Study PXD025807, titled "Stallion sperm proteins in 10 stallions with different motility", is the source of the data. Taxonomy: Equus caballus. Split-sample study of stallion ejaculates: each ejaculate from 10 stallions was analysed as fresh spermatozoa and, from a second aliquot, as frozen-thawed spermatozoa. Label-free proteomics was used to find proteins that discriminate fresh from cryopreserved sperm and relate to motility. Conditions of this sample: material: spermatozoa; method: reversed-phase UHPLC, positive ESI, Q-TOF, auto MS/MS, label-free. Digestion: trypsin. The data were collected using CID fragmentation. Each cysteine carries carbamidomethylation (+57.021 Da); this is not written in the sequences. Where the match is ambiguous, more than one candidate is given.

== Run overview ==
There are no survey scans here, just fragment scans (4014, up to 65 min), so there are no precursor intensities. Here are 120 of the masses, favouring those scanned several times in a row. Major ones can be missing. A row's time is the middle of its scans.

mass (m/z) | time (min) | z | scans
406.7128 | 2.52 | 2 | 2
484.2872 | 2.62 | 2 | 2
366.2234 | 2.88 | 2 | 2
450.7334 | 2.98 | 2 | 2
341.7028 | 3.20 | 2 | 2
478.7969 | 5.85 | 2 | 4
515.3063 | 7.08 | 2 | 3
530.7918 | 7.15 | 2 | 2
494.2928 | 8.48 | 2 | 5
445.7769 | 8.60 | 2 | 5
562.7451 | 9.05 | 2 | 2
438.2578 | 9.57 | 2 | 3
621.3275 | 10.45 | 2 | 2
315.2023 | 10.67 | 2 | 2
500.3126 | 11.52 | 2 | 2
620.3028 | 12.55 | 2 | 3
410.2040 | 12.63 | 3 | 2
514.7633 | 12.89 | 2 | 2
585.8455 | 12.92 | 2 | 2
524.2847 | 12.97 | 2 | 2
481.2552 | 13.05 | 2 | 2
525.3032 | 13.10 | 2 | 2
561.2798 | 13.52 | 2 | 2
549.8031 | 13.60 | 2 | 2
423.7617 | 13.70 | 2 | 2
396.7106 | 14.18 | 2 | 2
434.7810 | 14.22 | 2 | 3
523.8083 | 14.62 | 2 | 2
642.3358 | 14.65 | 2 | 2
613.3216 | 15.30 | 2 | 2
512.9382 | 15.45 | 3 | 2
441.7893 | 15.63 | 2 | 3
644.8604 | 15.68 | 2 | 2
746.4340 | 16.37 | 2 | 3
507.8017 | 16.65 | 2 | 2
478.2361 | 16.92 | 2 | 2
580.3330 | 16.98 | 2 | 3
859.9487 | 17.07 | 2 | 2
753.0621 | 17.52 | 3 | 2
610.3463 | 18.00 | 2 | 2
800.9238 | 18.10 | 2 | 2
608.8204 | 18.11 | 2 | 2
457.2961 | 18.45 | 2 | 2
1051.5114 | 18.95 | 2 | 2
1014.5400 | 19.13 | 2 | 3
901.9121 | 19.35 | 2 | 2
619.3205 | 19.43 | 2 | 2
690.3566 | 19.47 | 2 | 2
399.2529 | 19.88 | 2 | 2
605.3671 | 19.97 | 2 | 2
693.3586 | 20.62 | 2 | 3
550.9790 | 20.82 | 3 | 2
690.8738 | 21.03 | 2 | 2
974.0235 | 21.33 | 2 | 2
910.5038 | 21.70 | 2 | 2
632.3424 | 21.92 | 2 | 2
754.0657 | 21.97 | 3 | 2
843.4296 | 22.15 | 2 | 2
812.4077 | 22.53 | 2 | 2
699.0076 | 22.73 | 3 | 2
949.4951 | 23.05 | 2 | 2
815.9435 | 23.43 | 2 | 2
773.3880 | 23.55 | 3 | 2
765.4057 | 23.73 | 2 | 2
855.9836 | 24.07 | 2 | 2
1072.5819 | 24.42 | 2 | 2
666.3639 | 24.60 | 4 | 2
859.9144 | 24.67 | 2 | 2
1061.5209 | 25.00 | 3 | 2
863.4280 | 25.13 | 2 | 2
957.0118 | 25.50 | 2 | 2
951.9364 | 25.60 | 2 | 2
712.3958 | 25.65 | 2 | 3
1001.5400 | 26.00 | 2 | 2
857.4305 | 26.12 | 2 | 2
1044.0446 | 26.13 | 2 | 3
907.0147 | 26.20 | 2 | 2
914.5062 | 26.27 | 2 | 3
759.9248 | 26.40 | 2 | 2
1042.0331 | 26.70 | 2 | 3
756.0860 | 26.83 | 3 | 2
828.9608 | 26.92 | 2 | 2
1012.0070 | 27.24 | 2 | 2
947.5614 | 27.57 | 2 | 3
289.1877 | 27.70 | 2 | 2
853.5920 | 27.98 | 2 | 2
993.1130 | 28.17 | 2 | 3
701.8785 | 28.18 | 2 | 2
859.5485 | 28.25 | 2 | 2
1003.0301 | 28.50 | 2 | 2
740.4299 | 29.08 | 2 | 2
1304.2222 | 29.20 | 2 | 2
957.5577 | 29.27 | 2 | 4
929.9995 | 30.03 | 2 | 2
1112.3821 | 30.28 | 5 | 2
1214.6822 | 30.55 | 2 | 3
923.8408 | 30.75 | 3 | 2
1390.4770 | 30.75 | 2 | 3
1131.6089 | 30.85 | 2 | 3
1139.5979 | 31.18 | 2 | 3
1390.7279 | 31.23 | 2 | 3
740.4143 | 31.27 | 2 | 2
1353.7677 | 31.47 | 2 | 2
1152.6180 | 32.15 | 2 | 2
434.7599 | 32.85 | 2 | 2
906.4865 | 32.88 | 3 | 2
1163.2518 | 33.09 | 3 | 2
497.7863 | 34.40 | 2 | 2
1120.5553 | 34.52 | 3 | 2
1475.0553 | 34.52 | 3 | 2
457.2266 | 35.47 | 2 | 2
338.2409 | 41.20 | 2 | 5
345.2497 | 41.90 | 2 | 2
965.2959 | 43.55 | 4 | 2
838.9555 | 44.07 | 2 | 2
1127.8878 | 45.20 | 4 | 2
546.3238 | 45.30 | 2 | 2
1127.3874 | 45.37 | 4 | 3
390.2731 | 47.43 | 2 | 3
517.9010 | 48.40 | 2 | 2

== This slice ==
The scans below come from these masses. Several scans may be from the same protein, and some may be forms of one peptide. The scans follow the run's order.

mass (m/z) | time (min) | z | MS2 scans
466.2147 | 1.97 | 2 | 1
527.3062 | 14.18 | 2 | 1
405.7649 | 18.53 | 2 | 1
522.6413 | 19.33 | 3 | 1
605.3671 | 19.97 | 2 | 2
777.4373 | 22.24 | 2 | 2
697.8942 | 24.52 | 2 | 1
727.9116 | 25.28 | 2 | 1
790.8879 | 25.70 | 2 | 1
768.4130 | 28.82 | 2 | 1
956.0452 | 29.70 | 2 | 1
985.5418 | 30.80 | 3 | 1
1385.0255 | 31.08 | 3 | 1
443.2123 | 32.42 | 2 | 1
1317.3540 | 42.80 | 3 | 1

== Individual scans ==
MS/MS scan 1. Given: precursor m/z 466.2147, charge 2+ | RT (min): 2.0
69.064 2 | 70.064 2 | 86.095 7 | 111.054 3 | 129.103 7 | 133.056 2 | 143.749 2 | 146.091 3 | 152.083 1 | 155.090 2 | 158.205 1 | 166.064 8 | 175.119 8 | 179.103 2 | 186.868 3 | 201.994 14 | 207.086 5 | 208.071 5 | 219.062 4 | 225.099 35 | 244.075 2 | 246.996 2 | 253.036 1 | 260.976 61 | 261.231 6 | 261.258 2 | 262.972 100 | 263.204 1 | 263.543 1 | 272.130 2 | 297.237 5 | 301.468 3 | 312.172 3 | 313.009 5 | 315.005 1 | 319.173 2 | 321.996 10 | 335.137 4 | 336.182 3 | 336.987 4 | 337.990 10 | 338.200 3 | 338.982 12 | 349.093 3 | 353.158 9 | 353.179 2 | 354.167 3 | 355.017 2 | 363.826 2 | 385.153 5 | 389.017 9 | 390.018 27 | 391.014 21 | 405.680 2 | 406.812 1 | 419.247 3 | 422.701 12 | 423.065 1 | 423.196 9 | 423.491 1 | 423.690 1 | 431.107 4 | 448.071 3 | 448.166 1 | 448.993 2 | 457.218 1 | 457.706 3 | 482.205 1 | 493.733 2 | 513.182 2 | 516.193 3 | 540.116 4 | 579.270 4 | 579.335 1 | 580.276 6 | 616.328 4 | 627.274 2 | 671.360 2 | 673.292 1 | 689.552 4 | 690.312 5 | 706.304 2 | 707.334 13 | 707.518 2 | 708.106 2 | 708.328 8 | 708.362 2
Hits:
- SHQCLMR - very strong
From: Acrosin-binding protein (ACRBP, A0A9L0R2I4)
Assignments:
- 86.095: immonium L/I
- 175.119: y1
- 207.086: b2-H2O
- 225.099: b2
- 353.158: b3
- 354.167: y5^2+
- 419.247: y3
- 422.701: y6^2+
- 457.218: precursor-H2O^2+
- 457.706: precursor-NH3^2+
- 513.182: b4
- 579.270: y4
- 690.312: y5-NH3
- 707.334: y5

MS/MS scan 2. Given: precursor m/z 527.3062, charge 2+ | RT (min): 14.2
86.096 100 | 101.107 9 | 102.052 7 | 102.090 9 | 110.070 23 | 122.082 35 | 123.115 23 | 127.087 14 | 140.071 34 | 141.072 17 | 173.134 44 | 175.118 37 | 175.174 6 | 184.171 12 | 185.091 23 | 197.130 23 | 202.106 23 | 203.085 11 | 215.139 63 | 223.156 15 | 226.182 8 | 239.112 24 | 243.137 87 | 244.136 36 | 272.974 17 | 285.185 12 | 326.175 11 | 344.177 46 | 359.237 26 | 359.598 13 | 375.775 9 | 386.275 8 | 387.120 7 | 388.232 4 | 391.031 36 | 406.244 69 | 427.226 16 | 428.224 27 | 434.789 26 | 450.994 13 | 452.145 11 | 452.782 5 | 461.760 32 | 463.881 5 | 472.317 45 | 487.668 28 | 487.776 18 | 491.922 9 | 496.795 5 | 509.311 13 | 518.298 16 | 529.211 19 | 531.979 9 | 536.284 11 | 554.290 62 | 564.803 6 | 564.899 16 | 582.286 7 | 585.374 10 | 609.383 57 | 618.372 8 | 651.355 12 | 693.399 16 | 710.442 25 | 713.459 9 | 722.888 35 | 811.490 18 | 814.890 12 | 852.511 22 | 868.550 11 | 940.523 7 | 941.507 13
Hits:
- LETTHLLAR - very strong
From: Short chain dehydrogenase/reductase family 39U member 1 (SDR39U1, A0A9L0S8Y2)
Assignments:
- 86.096: immonium L/I
- 110.070: immonium H
- 175.118: y1
- 215.139: a2
- 239.112: internal TH
- 243.137: b2
- 326.175: b3-H2O
- 344.177: b3
- 359.237: y3
- 406.244: y7^2+
- 427.226: b4-H2O
- 461.760: y8-H2O^2+
- 472.317: y4
- 518.298: precursor-H2O^2+
- 554.290: a5
- 582.286: b5
- 609.383: y5
- 693.399: y6-NH3
- 710.442: y6
- 811.490: y7
- 940.523: y8

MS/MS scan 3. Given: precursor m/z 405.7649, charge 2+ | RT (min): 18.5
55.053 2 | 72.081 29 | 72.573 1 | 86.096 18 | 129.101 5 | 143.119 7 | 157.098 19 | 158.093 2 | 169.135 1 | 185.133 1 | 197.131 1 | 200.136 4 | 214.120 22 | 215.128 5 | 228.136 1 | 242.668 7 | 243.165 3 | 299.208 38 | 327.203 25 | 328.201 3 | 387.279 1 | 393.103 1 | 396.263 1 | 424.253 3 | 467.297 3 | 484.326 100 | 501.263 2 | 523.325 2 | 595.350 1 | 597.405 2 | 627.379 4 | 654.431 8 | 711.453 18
Hits:
- VGGIPVLR - very strong
From: Cylicin 1 (CYLC1, A0A9L0TK52)
Assignments:
- 72.081: immonium V
- 86.096: immonium L/I
- 129.101: a2
- 157.098: b2
- 158.093: y1-NH3
- 214.120: b3
- 228.136: internal GGI
- 242.668: y4^2+
- 299.208: y5^2+
- 327.203: b4
- 387.279: y3
- 396.263: a5
- 424.253: b5
- 467.297: y4-NH3
- 484.326: y4
- 523.325: b6
- 597.405: y5
- 654.431: y6
- 711.453: y7

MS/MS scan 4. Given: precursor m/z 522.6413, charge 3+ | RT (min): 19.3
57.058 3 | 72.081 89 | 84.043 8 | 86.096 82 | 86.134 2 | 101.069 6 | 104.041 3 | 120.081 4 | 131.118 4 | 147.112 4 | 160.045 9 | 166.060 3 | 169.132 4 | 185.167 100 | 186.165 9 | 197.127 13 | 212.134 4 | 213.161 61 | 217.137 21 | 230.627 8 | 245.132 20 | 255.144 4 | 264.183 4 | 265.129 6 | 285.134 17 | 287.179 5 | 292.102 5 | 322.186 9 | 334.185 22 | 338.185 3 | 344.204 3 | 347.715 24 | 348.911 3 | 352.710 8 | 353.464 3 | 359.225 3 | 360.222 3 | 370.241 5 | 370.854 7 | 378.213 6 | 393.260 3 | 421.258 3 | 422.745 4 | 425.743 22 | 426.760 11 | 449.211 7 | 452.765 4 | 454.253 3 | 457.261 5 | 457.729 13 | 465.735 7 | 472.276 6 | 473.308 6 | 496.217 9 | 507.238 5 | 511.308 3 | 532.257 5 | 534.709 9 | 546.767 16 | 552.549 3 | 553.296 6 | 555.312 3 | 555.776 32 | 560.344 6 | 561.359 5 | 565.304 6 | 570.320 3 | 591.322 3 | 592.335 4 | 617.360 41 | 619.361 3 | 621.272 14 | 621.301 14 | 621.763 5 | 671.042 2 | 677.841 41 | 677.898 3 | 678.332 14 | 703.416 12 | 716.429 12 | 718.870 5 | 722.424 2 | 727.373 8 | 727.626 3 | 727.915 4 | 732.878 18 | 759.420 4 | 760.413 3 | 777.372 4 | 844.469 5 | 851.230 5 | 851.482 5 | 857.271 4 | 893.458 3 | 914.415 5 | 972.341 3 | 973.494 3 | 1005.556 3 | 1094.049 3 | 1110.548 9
Hits:
- VAHLSTLQVGSLNVK - very strong
From: Hydroxyacylglutathione hydrolase, mitochondrial (HAGH, A0A3Q2HK14)
Assignments:
- 72.081: immonium V
- 84.043: immonium Q-NH3
- 86.096: immonium L/I
- 147.112: y1
- 322.186: internal AHL
- 338.185: internal HLS
- 352.710: b7-H2O^2+
- 360.222: y3
- 393.260: a4
- 421.258: b4
- 422.745: y8^2+
- 425.743: b8^2+
- 473.308: y4
- 560.344: y5
- 591.322: b6-H2O
- 617.360: y6
- 716.429: y7
- 722.424: b7

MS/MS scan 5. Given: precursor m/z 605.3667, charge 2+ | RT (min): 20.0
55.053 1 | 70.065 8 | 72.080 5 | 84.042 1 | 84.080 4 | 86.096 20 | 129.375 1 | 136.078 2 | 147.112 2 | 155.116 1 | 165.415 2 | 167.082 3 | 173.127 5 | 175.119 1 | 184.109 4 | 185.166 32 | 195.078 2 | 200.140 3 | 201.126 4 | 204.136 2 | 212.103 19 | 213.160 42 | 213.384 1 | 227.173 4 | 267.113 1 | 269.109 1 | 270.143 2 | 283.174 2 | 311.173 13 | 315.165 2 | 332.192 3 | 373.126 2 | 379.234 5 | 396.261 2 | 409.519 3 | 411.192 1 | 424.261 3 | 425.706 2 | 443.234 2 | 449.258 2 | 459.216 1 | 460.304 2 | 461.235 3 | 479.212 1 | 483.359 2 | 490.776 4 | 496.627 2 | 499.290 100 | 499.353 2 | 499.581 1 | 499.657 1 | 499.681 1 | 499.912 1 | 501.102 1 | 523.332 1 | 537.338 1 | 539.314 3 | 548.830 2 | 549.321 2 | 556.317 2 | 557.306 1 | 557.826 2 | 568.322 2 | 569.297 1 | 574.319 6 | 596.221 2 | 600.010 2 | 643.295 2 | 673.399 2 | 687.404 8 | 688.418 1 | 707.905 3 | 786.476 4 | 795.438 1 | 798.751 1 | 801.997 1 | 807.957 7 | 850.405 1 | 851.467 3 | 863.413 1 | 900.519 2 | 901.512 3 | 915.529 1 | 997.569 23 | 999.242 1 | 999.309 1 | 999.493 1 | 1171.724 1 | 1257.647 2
Hits:
- IVPNVLLEQGK - very strong
From: Citrate synthase (CS, F6XMS1)
Assignments:
- 70.065: immonium P
- 72.080: immonium V
- 84.080: immonium K-NH3
- 86.096: immonium L/I
- 147.112: y1
- 184.109: internal PN-CO
- 185.166: a2
- 204.136: y2
- 212.103: internal PN
- 213.160: b2
- 311.173: internal VPN
- 315.165: y3-NH3
- 332.192: y3
- 396.261: a4
- 424.261: b4
- 461.235: y4
- 490.776: y9-NH3^2+
- 499.290: y9^2+
- 523.332: b5
- 537.338: internal PNVLL
- 548.830: y10^2+
- 556.317: y5-H2O
- 574.319: y5
- 687.404: y6
- 786.476: y7
- 900.519: y8
- 997.569: y9

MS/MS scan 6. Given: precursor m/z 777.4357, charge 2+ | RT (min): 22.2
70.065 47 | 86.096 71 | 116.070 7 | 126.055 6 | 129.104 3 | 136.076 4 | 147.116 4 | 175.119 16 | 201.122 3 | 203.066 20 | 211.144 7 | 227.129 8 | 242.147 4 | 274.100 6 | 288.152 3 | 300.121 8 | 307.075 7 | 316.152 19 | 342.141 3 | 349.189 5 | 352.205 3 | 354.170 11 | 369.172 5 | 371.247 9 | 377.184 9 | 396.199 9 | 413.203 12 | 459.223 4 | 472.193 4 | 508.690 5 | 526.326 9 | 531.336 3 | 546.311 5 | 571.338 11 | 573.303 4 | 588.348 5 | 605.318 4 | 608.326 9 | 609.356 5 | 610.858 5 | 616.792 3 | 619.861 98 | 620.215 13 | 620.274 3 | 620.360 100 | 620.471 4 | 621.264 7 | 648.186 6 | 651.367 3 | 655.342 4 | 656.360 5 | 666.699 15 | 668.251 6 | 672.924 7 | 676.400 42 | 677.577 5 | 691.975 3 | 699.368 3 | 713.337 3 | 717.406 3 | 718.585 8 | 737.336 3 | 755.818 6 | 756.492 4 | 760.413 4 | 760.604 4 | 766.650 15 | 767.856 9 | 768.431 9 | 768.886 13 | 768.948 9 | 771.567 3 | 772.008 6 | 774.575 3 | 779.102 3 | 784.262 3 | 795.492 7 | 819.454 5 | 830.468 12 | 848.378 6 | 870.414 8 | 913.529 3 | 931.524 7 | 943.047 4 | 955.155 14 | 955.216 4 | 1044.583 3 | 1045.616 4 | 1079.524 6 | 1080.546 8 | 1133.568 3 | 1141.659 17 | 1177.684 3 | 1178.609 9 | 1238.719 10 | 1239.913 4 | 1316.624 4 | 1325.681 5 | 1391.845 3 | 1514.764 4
Hits:
- SDLPPLTLEGIKDR - very strong
From: Acyl carrier protein (NDUFAB1, A0A9L0T3S8)
Assignments:
- 70.065: immonium P
- 86.096: immonium L/I
- 175.119: y1
- 203.066: b2
- 211.144: internal LP
- 288.152: a3
- 316.152: b3
- 413.203: b4
- 571.338: y10^2+
- 588.348: y5
- 605.318: b6-H2O
- 610.858: y11-H2O^2+
- 619.861: y11^2+
- 620.360: y11^2+ isotope
- 676.400: y12^2+
- 699.368: y6-H2O
- 768.431: precursor-H2O^2+
- 819.454: b8-H2O
- 830.468: y7
- 931.524: y8
- 1141.659: y10
- 1238.719: y11

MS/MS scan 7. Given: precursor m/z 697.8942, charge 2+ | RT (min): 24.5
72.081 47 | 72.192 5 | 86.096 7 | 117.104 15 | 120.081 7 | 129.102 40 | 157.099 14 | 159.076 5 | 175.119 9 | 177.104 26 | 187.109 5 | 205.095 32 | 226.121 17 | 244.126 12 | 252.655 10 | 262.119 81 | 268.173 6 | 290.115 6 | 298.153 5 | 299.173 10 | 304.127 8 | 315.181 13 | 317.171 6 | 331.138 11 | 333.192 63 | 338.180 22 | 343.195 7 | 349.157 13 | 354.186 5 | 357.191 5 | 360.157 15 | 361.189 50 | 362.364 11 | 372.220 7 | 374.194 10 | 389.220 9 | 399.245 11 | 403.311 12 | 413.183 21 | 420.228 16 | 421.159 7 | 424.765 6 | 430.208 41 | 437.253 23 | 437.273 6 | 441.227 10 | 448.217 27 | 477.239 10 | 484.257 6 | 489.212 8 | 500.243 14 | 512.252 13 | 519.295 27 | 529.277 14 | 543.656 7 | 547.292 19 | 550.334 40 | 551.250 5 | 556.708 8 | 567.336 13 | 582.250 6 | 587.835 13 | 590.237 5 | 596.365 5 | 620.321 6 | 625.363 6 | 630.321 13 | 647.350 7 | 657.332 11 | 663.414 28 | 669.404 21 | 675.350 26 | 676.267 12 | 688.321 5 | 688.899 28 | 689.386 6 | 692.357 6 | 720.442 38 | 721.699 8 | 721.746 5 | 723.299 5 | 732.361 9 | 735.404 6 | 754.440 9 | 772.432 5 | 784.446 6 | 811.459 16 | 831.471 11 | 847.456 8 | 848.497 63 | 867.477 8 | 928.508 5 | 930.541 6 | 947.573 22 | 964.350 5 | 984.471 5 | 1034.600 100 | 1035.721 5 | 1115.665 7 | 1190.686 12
Hits:
- GFGVSVQGIIVYR - very strong
From: ADP/ATP translocase (SLC25A31, F7DPW3)
Assignments:
- 72.081: immonium V
- 86.096: immonium L/I
- 120.081: immonium F
- 175.119: y1
- 177.104: a2
- 187.109: internal VS
- 205.095: b2
- 262.119: b3
- 299.173: internal QGI
- 333.192: a4
- 338.180: y2
- 343.195: internal GVSV
- 361.189: b4
- 420.228: y3-NH3
- 430.208: b5-H2O
- 437.253: y3
- 448.217: b5
- 519.295: a6
- 529.277: b6-H2O
- 547.292: b6
- 550.334: y4
- 567.336: y10^2+
- 647.350: a7
- 657.332: b7-H2O
- 663.414: y5
- 675.350: b7
- 688.899: precursor-H2O^2+
- 689.386: precursor-NH3^2+
- 720.442: y6
- 732.361: b8
- 831.471: y7-NH3
- 848.497: y7
- 930.541: y8-NH3
- 947.573: y8
- 1034.600: y9
- 1115.665: y10-H2O
- 1190.686: y11

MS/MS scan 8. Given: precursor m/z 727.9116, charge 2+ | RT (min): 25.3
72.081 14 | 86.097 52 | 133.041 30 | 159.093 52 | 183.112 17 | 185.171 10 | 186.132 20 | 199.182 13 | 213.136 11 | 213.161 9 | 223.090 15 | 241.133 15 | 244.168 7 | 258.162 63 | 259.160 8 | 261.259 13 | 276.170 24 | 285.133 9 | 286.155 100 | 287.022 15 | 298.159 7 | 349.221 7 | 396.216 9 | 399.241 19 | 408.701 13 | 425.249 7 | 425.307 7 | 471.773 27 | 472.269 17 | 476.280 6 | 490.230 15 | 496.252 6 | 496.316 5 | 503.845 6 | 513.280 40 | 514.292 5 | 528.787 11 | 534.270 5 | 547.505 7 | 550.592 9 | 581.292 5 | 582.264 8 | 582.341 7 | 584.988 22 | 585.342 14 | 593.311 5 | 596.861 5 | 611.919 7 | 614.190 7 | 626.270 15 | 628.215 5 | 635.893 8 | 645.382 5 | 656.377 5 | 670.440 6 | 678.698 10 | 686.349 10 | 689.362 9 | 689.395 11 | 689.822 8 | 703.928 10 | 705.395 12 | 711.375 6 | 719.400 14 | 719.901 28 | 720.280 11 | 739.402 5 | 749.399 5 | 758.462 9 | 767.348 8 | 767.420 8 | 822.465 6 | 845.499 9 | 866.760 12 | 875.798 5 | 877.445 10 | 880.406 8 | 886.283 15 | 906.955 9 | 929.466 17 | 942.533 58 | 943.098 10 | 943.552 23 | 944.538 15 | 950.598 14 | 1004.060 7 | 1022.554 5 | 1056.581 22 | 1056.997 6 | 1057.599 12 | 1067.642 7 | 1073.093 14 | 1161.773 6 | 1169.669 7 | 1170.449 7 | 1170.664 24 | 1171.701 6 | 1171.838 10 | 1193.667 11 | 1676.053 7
Hits:
- WVLNPGVVNSITR - very strong
From: Lymphocyte antigen 6 family member L (LY6L, A0A5F5PF29)
Assignments:
- 72.081: immonium V
- 86.097: immonium L/I
- 159.093: immonium W
- 213.161: internal VL
- 258.162: a2
- 276.170: y2
- 286.155: b2
- 399.241: b3
- 471.773: y9^2+
- 476.280: y4
- 496.252: b4-NH3
- 513.280: b4
- 528.787: y10^2+
- 585.342: y11^2+
- 593.311: b5-NH3
- 689.395: y6
- 719.400: precursor-NH3^2+
- 749.399: b7-NH3
- 845.499: y8
- 942.533: y9
- 1056.581: y10
- 1169.669: y11

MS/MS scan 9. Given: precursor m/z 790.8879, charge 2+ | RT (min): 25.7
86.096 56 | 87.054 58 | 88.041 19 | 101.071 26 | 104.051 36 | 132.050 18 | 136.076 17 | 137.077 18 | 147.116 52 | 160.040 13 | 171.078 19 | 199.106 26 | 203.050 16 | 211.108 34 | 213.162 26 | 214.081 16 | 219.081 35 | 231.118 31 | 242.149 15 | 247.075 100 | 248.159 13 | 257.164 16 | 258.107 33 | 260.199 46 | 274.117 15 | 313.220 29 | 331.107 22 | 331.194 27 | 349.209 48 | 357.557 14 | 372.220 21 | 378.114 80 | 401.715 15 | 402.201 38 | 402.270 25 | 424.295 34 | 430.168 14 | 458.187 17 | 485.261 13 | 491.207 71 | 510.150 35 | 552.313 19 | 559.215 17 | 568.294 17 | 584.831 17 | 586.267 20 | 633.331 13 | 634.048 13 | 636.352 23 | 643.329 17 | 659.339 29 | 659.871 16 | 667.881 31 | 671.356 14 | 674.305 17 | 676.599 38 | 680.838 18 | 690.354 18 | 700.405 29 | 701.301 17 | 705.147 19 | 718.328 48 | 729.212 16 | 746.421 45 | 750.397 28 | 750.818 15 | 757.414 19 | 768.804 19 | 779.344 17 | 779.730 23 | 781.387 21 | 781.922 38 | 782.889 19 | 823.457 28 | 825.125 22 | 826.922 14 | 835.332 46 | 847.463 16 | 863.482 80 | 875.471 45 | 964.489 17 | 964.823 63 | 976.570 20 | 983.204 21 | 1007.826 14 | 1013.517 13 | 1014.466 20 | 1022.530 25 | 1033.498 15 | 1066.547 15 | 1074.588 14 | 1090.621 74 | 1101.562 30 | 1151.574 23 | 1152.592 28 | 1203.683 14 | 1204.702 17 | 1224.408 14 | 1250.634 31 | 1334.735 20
Hits:
- (ac)-CQVEFELACAAIK - strong
From: Diazepam-binding inhibitor-like 5 (A0A9L0S210)
Assignments:
- 86.096: immonium L/I
- 101.071: immonium Q
- 203.050: b1
- 260.199: y2
- 313.220: y3-H2O
- 331.107: b2
- 402.270: y4
- 430.168: b3
- 559.215: b4
- 633.331: y6
- 680.838: y12-H2O^2+
- 746.421: y7
- 835.332: b6
- 875.471: y8
- 1022.530: y9
- 1151.574: y10
- 1250.634: y11

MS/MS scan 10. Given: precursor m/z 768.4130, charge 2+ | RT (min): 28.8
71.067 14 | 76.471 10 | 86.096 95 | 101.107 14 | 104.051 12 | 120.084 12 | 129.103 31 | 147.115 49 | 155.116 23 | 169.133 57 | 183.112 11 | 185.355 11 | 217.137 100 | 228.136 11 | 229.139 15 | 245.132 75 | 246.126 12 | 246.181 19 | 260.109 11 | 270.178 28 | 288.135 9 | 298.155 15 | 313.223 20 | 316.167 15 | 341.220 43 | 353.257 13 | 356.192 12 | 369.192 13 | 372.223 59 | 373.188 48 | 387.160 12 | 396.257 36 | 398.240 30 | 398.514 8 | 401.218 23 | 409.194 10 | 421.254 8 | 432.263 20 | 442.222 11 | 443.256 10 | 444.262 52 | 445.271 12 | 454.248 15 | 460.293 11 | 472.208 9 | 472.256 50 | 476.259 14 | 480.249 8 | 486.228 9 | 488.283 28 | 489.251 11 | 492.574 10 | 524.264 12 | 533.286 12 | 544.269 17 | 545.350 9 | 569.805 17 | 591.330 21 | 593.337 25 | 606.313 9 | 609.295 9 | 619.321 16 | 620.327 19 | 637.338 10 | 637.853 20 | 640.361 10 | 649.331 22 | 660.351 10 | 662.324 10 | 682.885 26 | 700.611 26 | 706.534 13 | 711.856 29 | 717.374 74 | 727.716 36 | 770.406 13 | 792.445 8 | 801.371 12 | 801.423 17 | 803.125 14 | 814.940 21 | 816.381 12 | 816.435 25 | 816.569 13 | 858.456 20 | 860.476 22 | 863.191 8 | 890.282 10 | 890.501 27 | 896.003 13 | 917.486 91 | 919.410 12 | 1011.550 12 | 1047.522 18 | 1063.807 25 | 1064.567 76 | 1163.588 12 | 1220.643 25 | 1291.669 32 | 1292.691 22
Hits:
- LMAGVFTVGPMWVK - very strong
From: Testis expressed 101 (TEX101, F7CM64)
Assignments:
- 86.096: immonium L/I
- 101.107: immonium K
- 104.051: immonium M
- 129.103: y1-H2O
- 147.115: y1
- 217.137: a2
- 245.132: b2
- 246.181: y2
- 298.155: b3-H2O
- 316.167: b3
- 373.188: b4
- 432.263: y3
- 444.262: a5
- 454.248: b5-H2O
- 472.256: b5
- 524.264: y9-NH3^2+
- 591.330: a6
- 619.321: b6
- 637.338: y12-H2O^2+
- 660.351: y5
- 711.856: y13^2+
- 717.374: y6
- 801.423: b8-H2O
- 816.435: y7
- 858.456: b9-H2O
- 917.486: y8
- 1047.522: y9-NH3
- 1064.567: y9
- 1220.643: y11
- 1291.669: y12

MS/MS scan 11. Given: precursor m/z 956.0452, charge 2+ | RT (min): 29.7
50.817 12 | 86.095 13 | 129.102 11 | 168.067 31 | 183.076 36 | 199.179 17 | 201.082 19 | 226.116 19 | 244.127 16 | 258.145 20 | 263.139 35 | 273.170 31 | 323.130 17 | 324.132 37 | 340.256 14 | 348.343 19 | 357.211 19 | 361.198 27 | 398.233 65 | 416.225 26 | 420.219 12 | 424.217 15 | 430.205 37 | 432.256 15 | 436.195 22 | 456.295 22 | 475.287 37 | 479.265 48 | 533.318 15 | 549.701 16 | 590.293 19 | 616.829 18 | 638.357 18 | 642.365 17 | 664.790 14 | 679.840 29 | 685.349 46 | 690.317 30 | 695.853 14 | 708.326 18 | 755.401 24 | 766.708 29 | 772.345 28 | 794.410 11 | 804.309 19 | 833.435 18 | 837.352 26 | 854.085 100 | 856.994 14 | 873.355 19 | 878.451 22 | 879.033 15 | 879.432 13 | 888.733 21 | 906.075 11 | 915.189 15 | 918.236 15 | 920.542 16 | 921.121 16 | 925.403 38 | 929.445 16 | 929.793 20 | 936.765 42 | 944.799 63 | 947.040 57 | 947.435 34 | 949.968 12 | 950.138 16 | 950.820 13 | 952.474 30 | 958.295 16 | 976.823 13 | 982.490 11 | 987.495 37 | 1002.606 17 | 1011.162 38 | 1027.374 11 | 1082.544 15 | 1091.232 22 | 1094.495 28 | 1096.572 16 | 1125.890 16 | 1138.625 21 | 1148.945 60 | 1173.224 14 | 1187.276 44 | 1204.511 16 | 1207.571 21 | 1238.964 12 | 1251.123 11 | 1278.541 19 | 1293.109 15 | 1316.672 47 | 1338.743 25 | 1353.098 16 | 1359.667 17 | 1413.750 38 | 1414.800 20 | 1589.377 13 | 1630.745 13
Hits:
- AQLFLTVHDAVLFALPR - strong
From: Solute carrier family 26 member 8 (SLC26A8, F7CWT6)
Assignments:
- 86.095: immonium L/I
- 183.076: b2-NH3
- 456.295: y4
- 755.401: b14-NH3^2+
- 920.542: y16^2+
- 947.040: precursor-H2O^2+
- 1096.572: b10
- 1138.625: y10
- 1338.743: y12

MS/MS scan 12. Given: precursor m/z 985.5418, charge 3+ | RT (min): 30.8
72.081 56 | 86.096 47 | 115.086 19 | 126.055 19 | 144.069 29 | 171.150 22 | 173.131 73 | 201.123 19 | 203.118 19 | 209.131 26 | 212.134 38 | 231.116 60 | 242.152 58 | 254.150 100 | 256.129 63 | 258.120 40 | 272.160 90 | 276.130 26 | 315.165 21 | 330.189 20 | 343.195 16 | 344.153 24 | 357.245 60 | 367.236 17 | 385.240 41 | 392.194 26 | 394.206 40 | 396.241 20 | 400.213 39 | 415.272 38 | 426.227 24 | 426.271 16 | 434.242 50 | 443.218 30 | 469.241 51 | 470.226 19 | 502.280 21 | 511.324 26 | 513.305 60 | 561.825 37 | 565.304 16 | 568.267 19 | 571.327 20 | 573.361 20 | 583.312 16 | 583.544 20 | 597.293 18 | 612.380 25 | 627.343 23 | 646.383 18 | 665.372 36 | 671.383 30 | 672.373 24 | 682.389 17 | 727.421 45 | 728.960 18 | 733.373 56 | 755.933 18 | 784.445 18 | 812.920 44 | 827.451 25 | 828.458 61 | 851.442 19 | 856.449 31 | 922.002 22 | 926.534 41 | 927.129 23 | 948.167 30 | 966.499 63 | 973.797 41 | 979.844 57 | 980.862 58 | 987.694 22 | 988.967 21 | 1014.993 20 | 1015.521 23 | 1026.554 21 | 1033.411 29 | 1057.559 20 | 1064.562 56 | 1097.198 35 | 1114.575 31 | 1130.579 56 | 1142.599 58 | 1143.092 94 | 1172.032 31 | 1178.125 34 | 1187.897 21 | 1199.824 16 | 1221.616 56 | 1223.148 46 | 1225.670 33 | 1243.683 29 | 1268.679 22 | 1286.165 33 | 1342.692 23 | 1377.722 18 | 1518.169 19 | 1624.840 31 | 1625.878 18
Hits:
- ISALQSAGVVVSMSPAQLGTTIYKNFLR selected as M+3 - weak
- ISALQSAGVVVSMSPAQLGTTIYKN(deam)FLR selected as M+2 - very weak
From: a variant or close relative of Mitochondrial succinyl-CoA ligase (GDP-forming) subunit alpha-like protein (K9K3M7), if the peptide is right
Assignments for the first candidate:
- 72.081: immonium V
- 86.096: immonium L/I
- 173.131: a2
- 201.123: b2
- 254.150: b3-H2O
- 256.129: internal SPA
- 272.160: b3
- 315.165: internal SAGV
- 367.236: b4-H2O
- 385.240: b4
- 513.305: b5
- 583.312: b6-NH3
- 671.383: b7
- 727.421: y12^2+
- 827.451: b9
- 828.458: b9 isotope
- 926.534: b10
- 1225.670: b13-H2O
- 1243.683: b13

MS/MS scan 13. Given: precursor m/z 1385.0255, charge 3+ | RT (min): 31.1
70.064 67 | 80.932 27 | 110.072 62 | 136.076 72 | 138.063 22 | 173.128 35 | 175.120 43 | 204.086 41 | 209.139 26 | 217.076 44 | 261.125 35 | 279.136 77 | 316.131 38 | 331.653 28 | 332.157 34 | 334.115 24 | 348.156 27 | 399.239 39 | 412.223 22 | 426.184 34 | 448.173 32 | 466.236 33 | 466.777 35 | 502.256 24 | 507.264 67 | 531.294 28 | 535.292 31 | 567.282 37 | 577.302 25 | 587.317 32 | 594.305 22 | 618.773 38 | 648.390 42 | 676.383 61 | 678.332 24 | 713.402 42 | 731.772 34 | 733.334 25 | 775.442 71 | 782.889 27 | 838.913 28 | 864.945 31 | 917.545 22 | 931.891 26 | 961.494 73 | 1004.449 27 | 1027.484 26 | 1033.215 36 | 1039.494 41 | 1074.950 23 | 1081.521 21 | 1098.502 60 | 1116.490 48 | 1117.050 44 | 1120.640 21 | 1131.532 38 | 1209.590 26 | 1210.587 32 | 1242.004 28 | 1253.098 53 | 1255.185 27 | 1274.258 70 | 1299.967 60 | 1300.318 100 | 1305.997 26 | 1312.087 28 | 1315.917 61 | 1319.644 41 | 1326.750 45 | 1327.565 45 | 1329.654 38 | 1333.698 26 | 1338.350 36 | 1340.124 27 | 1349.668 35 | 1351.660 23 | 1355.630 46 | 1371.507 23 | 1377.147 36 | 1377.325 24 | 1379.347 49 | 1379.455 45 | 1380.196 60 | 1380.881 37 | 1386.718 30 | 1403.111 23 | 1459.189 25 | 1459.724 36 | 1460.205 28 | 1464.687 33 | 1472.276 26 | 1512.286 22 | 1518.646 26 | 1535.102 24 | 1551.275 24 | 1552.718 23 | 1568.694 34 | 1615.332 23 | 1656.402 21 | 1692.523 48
Hits:
- AALPSHVVTMLDNFPTNLHPMSQ(deam)LSAAVTALNSESNFAR - very weak
- AALPSHVVTMLDN(deam)FPTNLHPMSQLSAAVTALNSESNFAR - very weak
- AALPSHVVTMLDNFPTN(deam)LHPMSQLSAAVTALNSESNFAR - very weak
- AALPSHVVTMLDNFPTNLHPMSQLSAAVTALNSESNFAR selected as M+1 - very weak
From: Citrate synthase (CS, F6XMS1), if the peptide is right
Assignments for the first candidate:
- 70.064: immonium P
- 110.072: immonium H
- 175.120: y1
- 316.131: internal PMS
- 507.264: y4
- 577.302: b6
- 594.305: y5
- 648.390: a7
- 676.383: b7
- 775.442: b8
- 838.913: b16-H2O^2+
- 961.494: b18^2+
- 1039.494: y20-NH3^2+
- 1120.640: b11
- 1209.590: y11
- 1210.587: y11 isotope
- 1299.967: y36^3+
- 1349.668: b13
- 1379.347: precursor-NH3^3+
- 1459.724: y27^2+
- 1615.332: b31^2+

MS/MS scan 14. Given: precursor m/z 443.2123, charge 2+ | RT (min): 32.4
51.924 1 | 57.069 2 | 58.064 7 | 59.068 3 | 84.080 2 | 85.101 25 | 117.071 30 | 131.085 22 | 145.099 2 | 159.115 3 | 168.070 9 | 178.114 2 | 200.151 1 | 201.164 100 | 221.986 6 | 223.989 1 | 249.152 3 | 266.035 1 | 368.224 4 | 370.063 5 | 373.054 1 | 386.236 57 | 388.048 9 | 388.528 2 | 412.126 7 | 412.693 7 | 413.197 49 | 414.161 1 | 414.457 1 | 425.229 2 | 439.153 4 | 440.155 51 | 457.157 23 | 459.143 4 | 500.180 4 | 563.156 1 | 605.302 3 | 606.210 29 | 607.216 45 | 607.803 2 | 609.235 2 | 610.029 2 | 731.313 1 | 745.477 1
Hits: unknown

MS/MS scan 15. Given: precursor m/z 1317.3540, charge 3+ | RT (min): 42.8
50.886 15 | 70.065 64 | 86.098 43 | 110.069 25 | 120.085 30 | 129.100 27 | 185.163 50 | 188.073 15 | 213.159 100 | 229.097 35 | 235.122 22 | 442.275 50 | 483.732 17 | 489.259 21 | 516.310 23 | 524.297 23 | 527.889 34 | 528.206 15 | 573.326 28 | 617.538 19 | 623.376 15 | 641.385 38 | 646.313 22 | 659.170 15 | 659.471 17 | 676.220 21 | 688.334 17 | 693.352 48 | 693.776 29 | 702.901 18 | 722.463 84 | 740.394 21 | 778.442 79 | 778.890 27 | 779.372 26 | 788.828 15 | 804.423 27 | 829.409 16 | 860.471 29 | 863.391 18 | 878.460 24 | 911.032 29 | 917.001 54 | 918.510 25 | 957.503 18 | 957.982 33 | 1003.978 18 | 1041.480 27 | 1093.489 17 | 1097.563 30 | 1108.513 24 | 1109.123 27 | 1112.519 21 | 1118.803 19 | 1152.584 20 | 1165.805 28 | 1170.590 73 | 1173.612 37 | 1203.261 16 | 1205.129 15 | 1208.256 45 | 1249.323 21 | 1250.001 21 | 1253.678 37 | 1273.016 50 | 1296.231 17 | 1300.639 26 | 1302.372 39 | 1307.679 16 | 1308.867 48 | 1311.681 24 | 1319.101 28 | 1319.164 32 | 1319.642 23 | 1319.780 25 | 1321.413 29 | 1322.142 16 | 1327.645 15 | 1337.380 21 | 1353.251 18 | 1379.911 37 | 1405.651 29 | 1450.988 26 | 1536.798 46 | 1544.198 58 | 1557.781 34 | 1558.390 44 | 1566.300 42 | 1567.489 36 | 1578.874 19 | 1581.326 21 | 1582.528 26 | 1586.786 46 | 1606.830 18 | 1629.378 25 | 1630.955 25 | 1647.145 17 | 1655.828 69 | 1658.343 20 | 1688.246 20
Hits:
- VLVETVHPSMLTDALLLLSCLSQLAHDDGKPMFIW - strong
From: Spermatogenesis and centriole associated 1 (SPATC1, A0A9L0TIY4)
Assignments:
- 70.065: immonium P
- 86.098: immonium L/I
- 110.069: immonium H
- 185.163: a2
- 213.159: b2
- 623.376: b6-H2O
- 641.385: b6
- 693.352: y5
- 778.442: b7
- 779.372: y13^2+
- 804.423: y6-NH3
- 860.471: b16^2+
- 878.460: y7
- 917.001: b17^2+
- 1108.513: y9
- 1307.679: b12
- 1311.681: precursor-NH3^3+
- 1353.251: b25^2+
- 1536.798: b28^2+
- 1557.781: y13
- 1586.786: y28^2+
- 1606.830: b15
- 1629.378: b30^2+

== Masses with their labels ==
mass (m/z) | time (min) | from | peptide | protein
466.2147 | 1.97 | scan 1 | SHQCLMR | ACRBP
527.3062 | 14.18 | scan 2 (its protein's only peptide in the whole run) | LETTHLLAR | SDR39U1 (rests on one peptide)
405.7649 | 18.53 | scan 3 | VGGIPVLR | CYLC1
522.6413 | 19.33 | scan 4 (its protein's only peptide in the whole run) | VAHLSTLQVGSLNVK | HAGH (rests on one peptide)
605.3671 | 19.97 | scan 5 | IVPNVLLEQGK | Citrate synthase (F6XMS1)
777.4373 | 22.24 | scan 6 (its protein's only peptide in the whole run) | SDLPPLTLEGIKDR | NDUFAB1 (rests on one peptide)
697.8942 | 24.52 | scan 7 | GFGVSVQGIIVYR | SLC25A31
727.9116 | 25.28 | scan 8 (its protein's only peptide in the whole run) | WVLNPGVVNSITR | LY6L (rests on one peptide)
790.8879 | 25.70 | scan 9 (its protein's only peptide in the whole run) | (ac)-CQVEFELACAAIK | Diazepam-binding inhibitor-like 5 (A0A9L0S210) (rests on one peptide)
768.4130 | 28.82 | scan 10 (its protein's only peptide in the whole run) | LMAGVFTVGPMWVK | TEX101 (rests on one peptide)
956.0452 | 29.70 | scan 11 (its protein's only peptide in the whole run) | AQLFLTVHDAVLFALPR | SLC26A8 (rests on one peptide)
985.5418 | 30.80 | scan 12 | ISALQSAGVVVSMSPAQLGTTIYKNFLR selected as M+3 (only a guess) | a variant or close relative of Mitochondrial succinyl-CoA ligase (GDP-forming) subunit alpha-like protein (K9K3M7), if the peptide is right
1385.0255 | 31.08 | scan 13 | AALPSHVVTMLDNFPTNLHPMSQ(deam)LSAAVTALNSESNFAR (only a guess) | Citrate synthase (F6XMS1), if the peptide is right
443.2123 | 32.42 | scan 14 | unlabelled | -
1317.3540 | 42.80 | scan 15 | VLVETVHPSMLTDALLLLSCLSQLAHDDGKPMFIW | SPATC1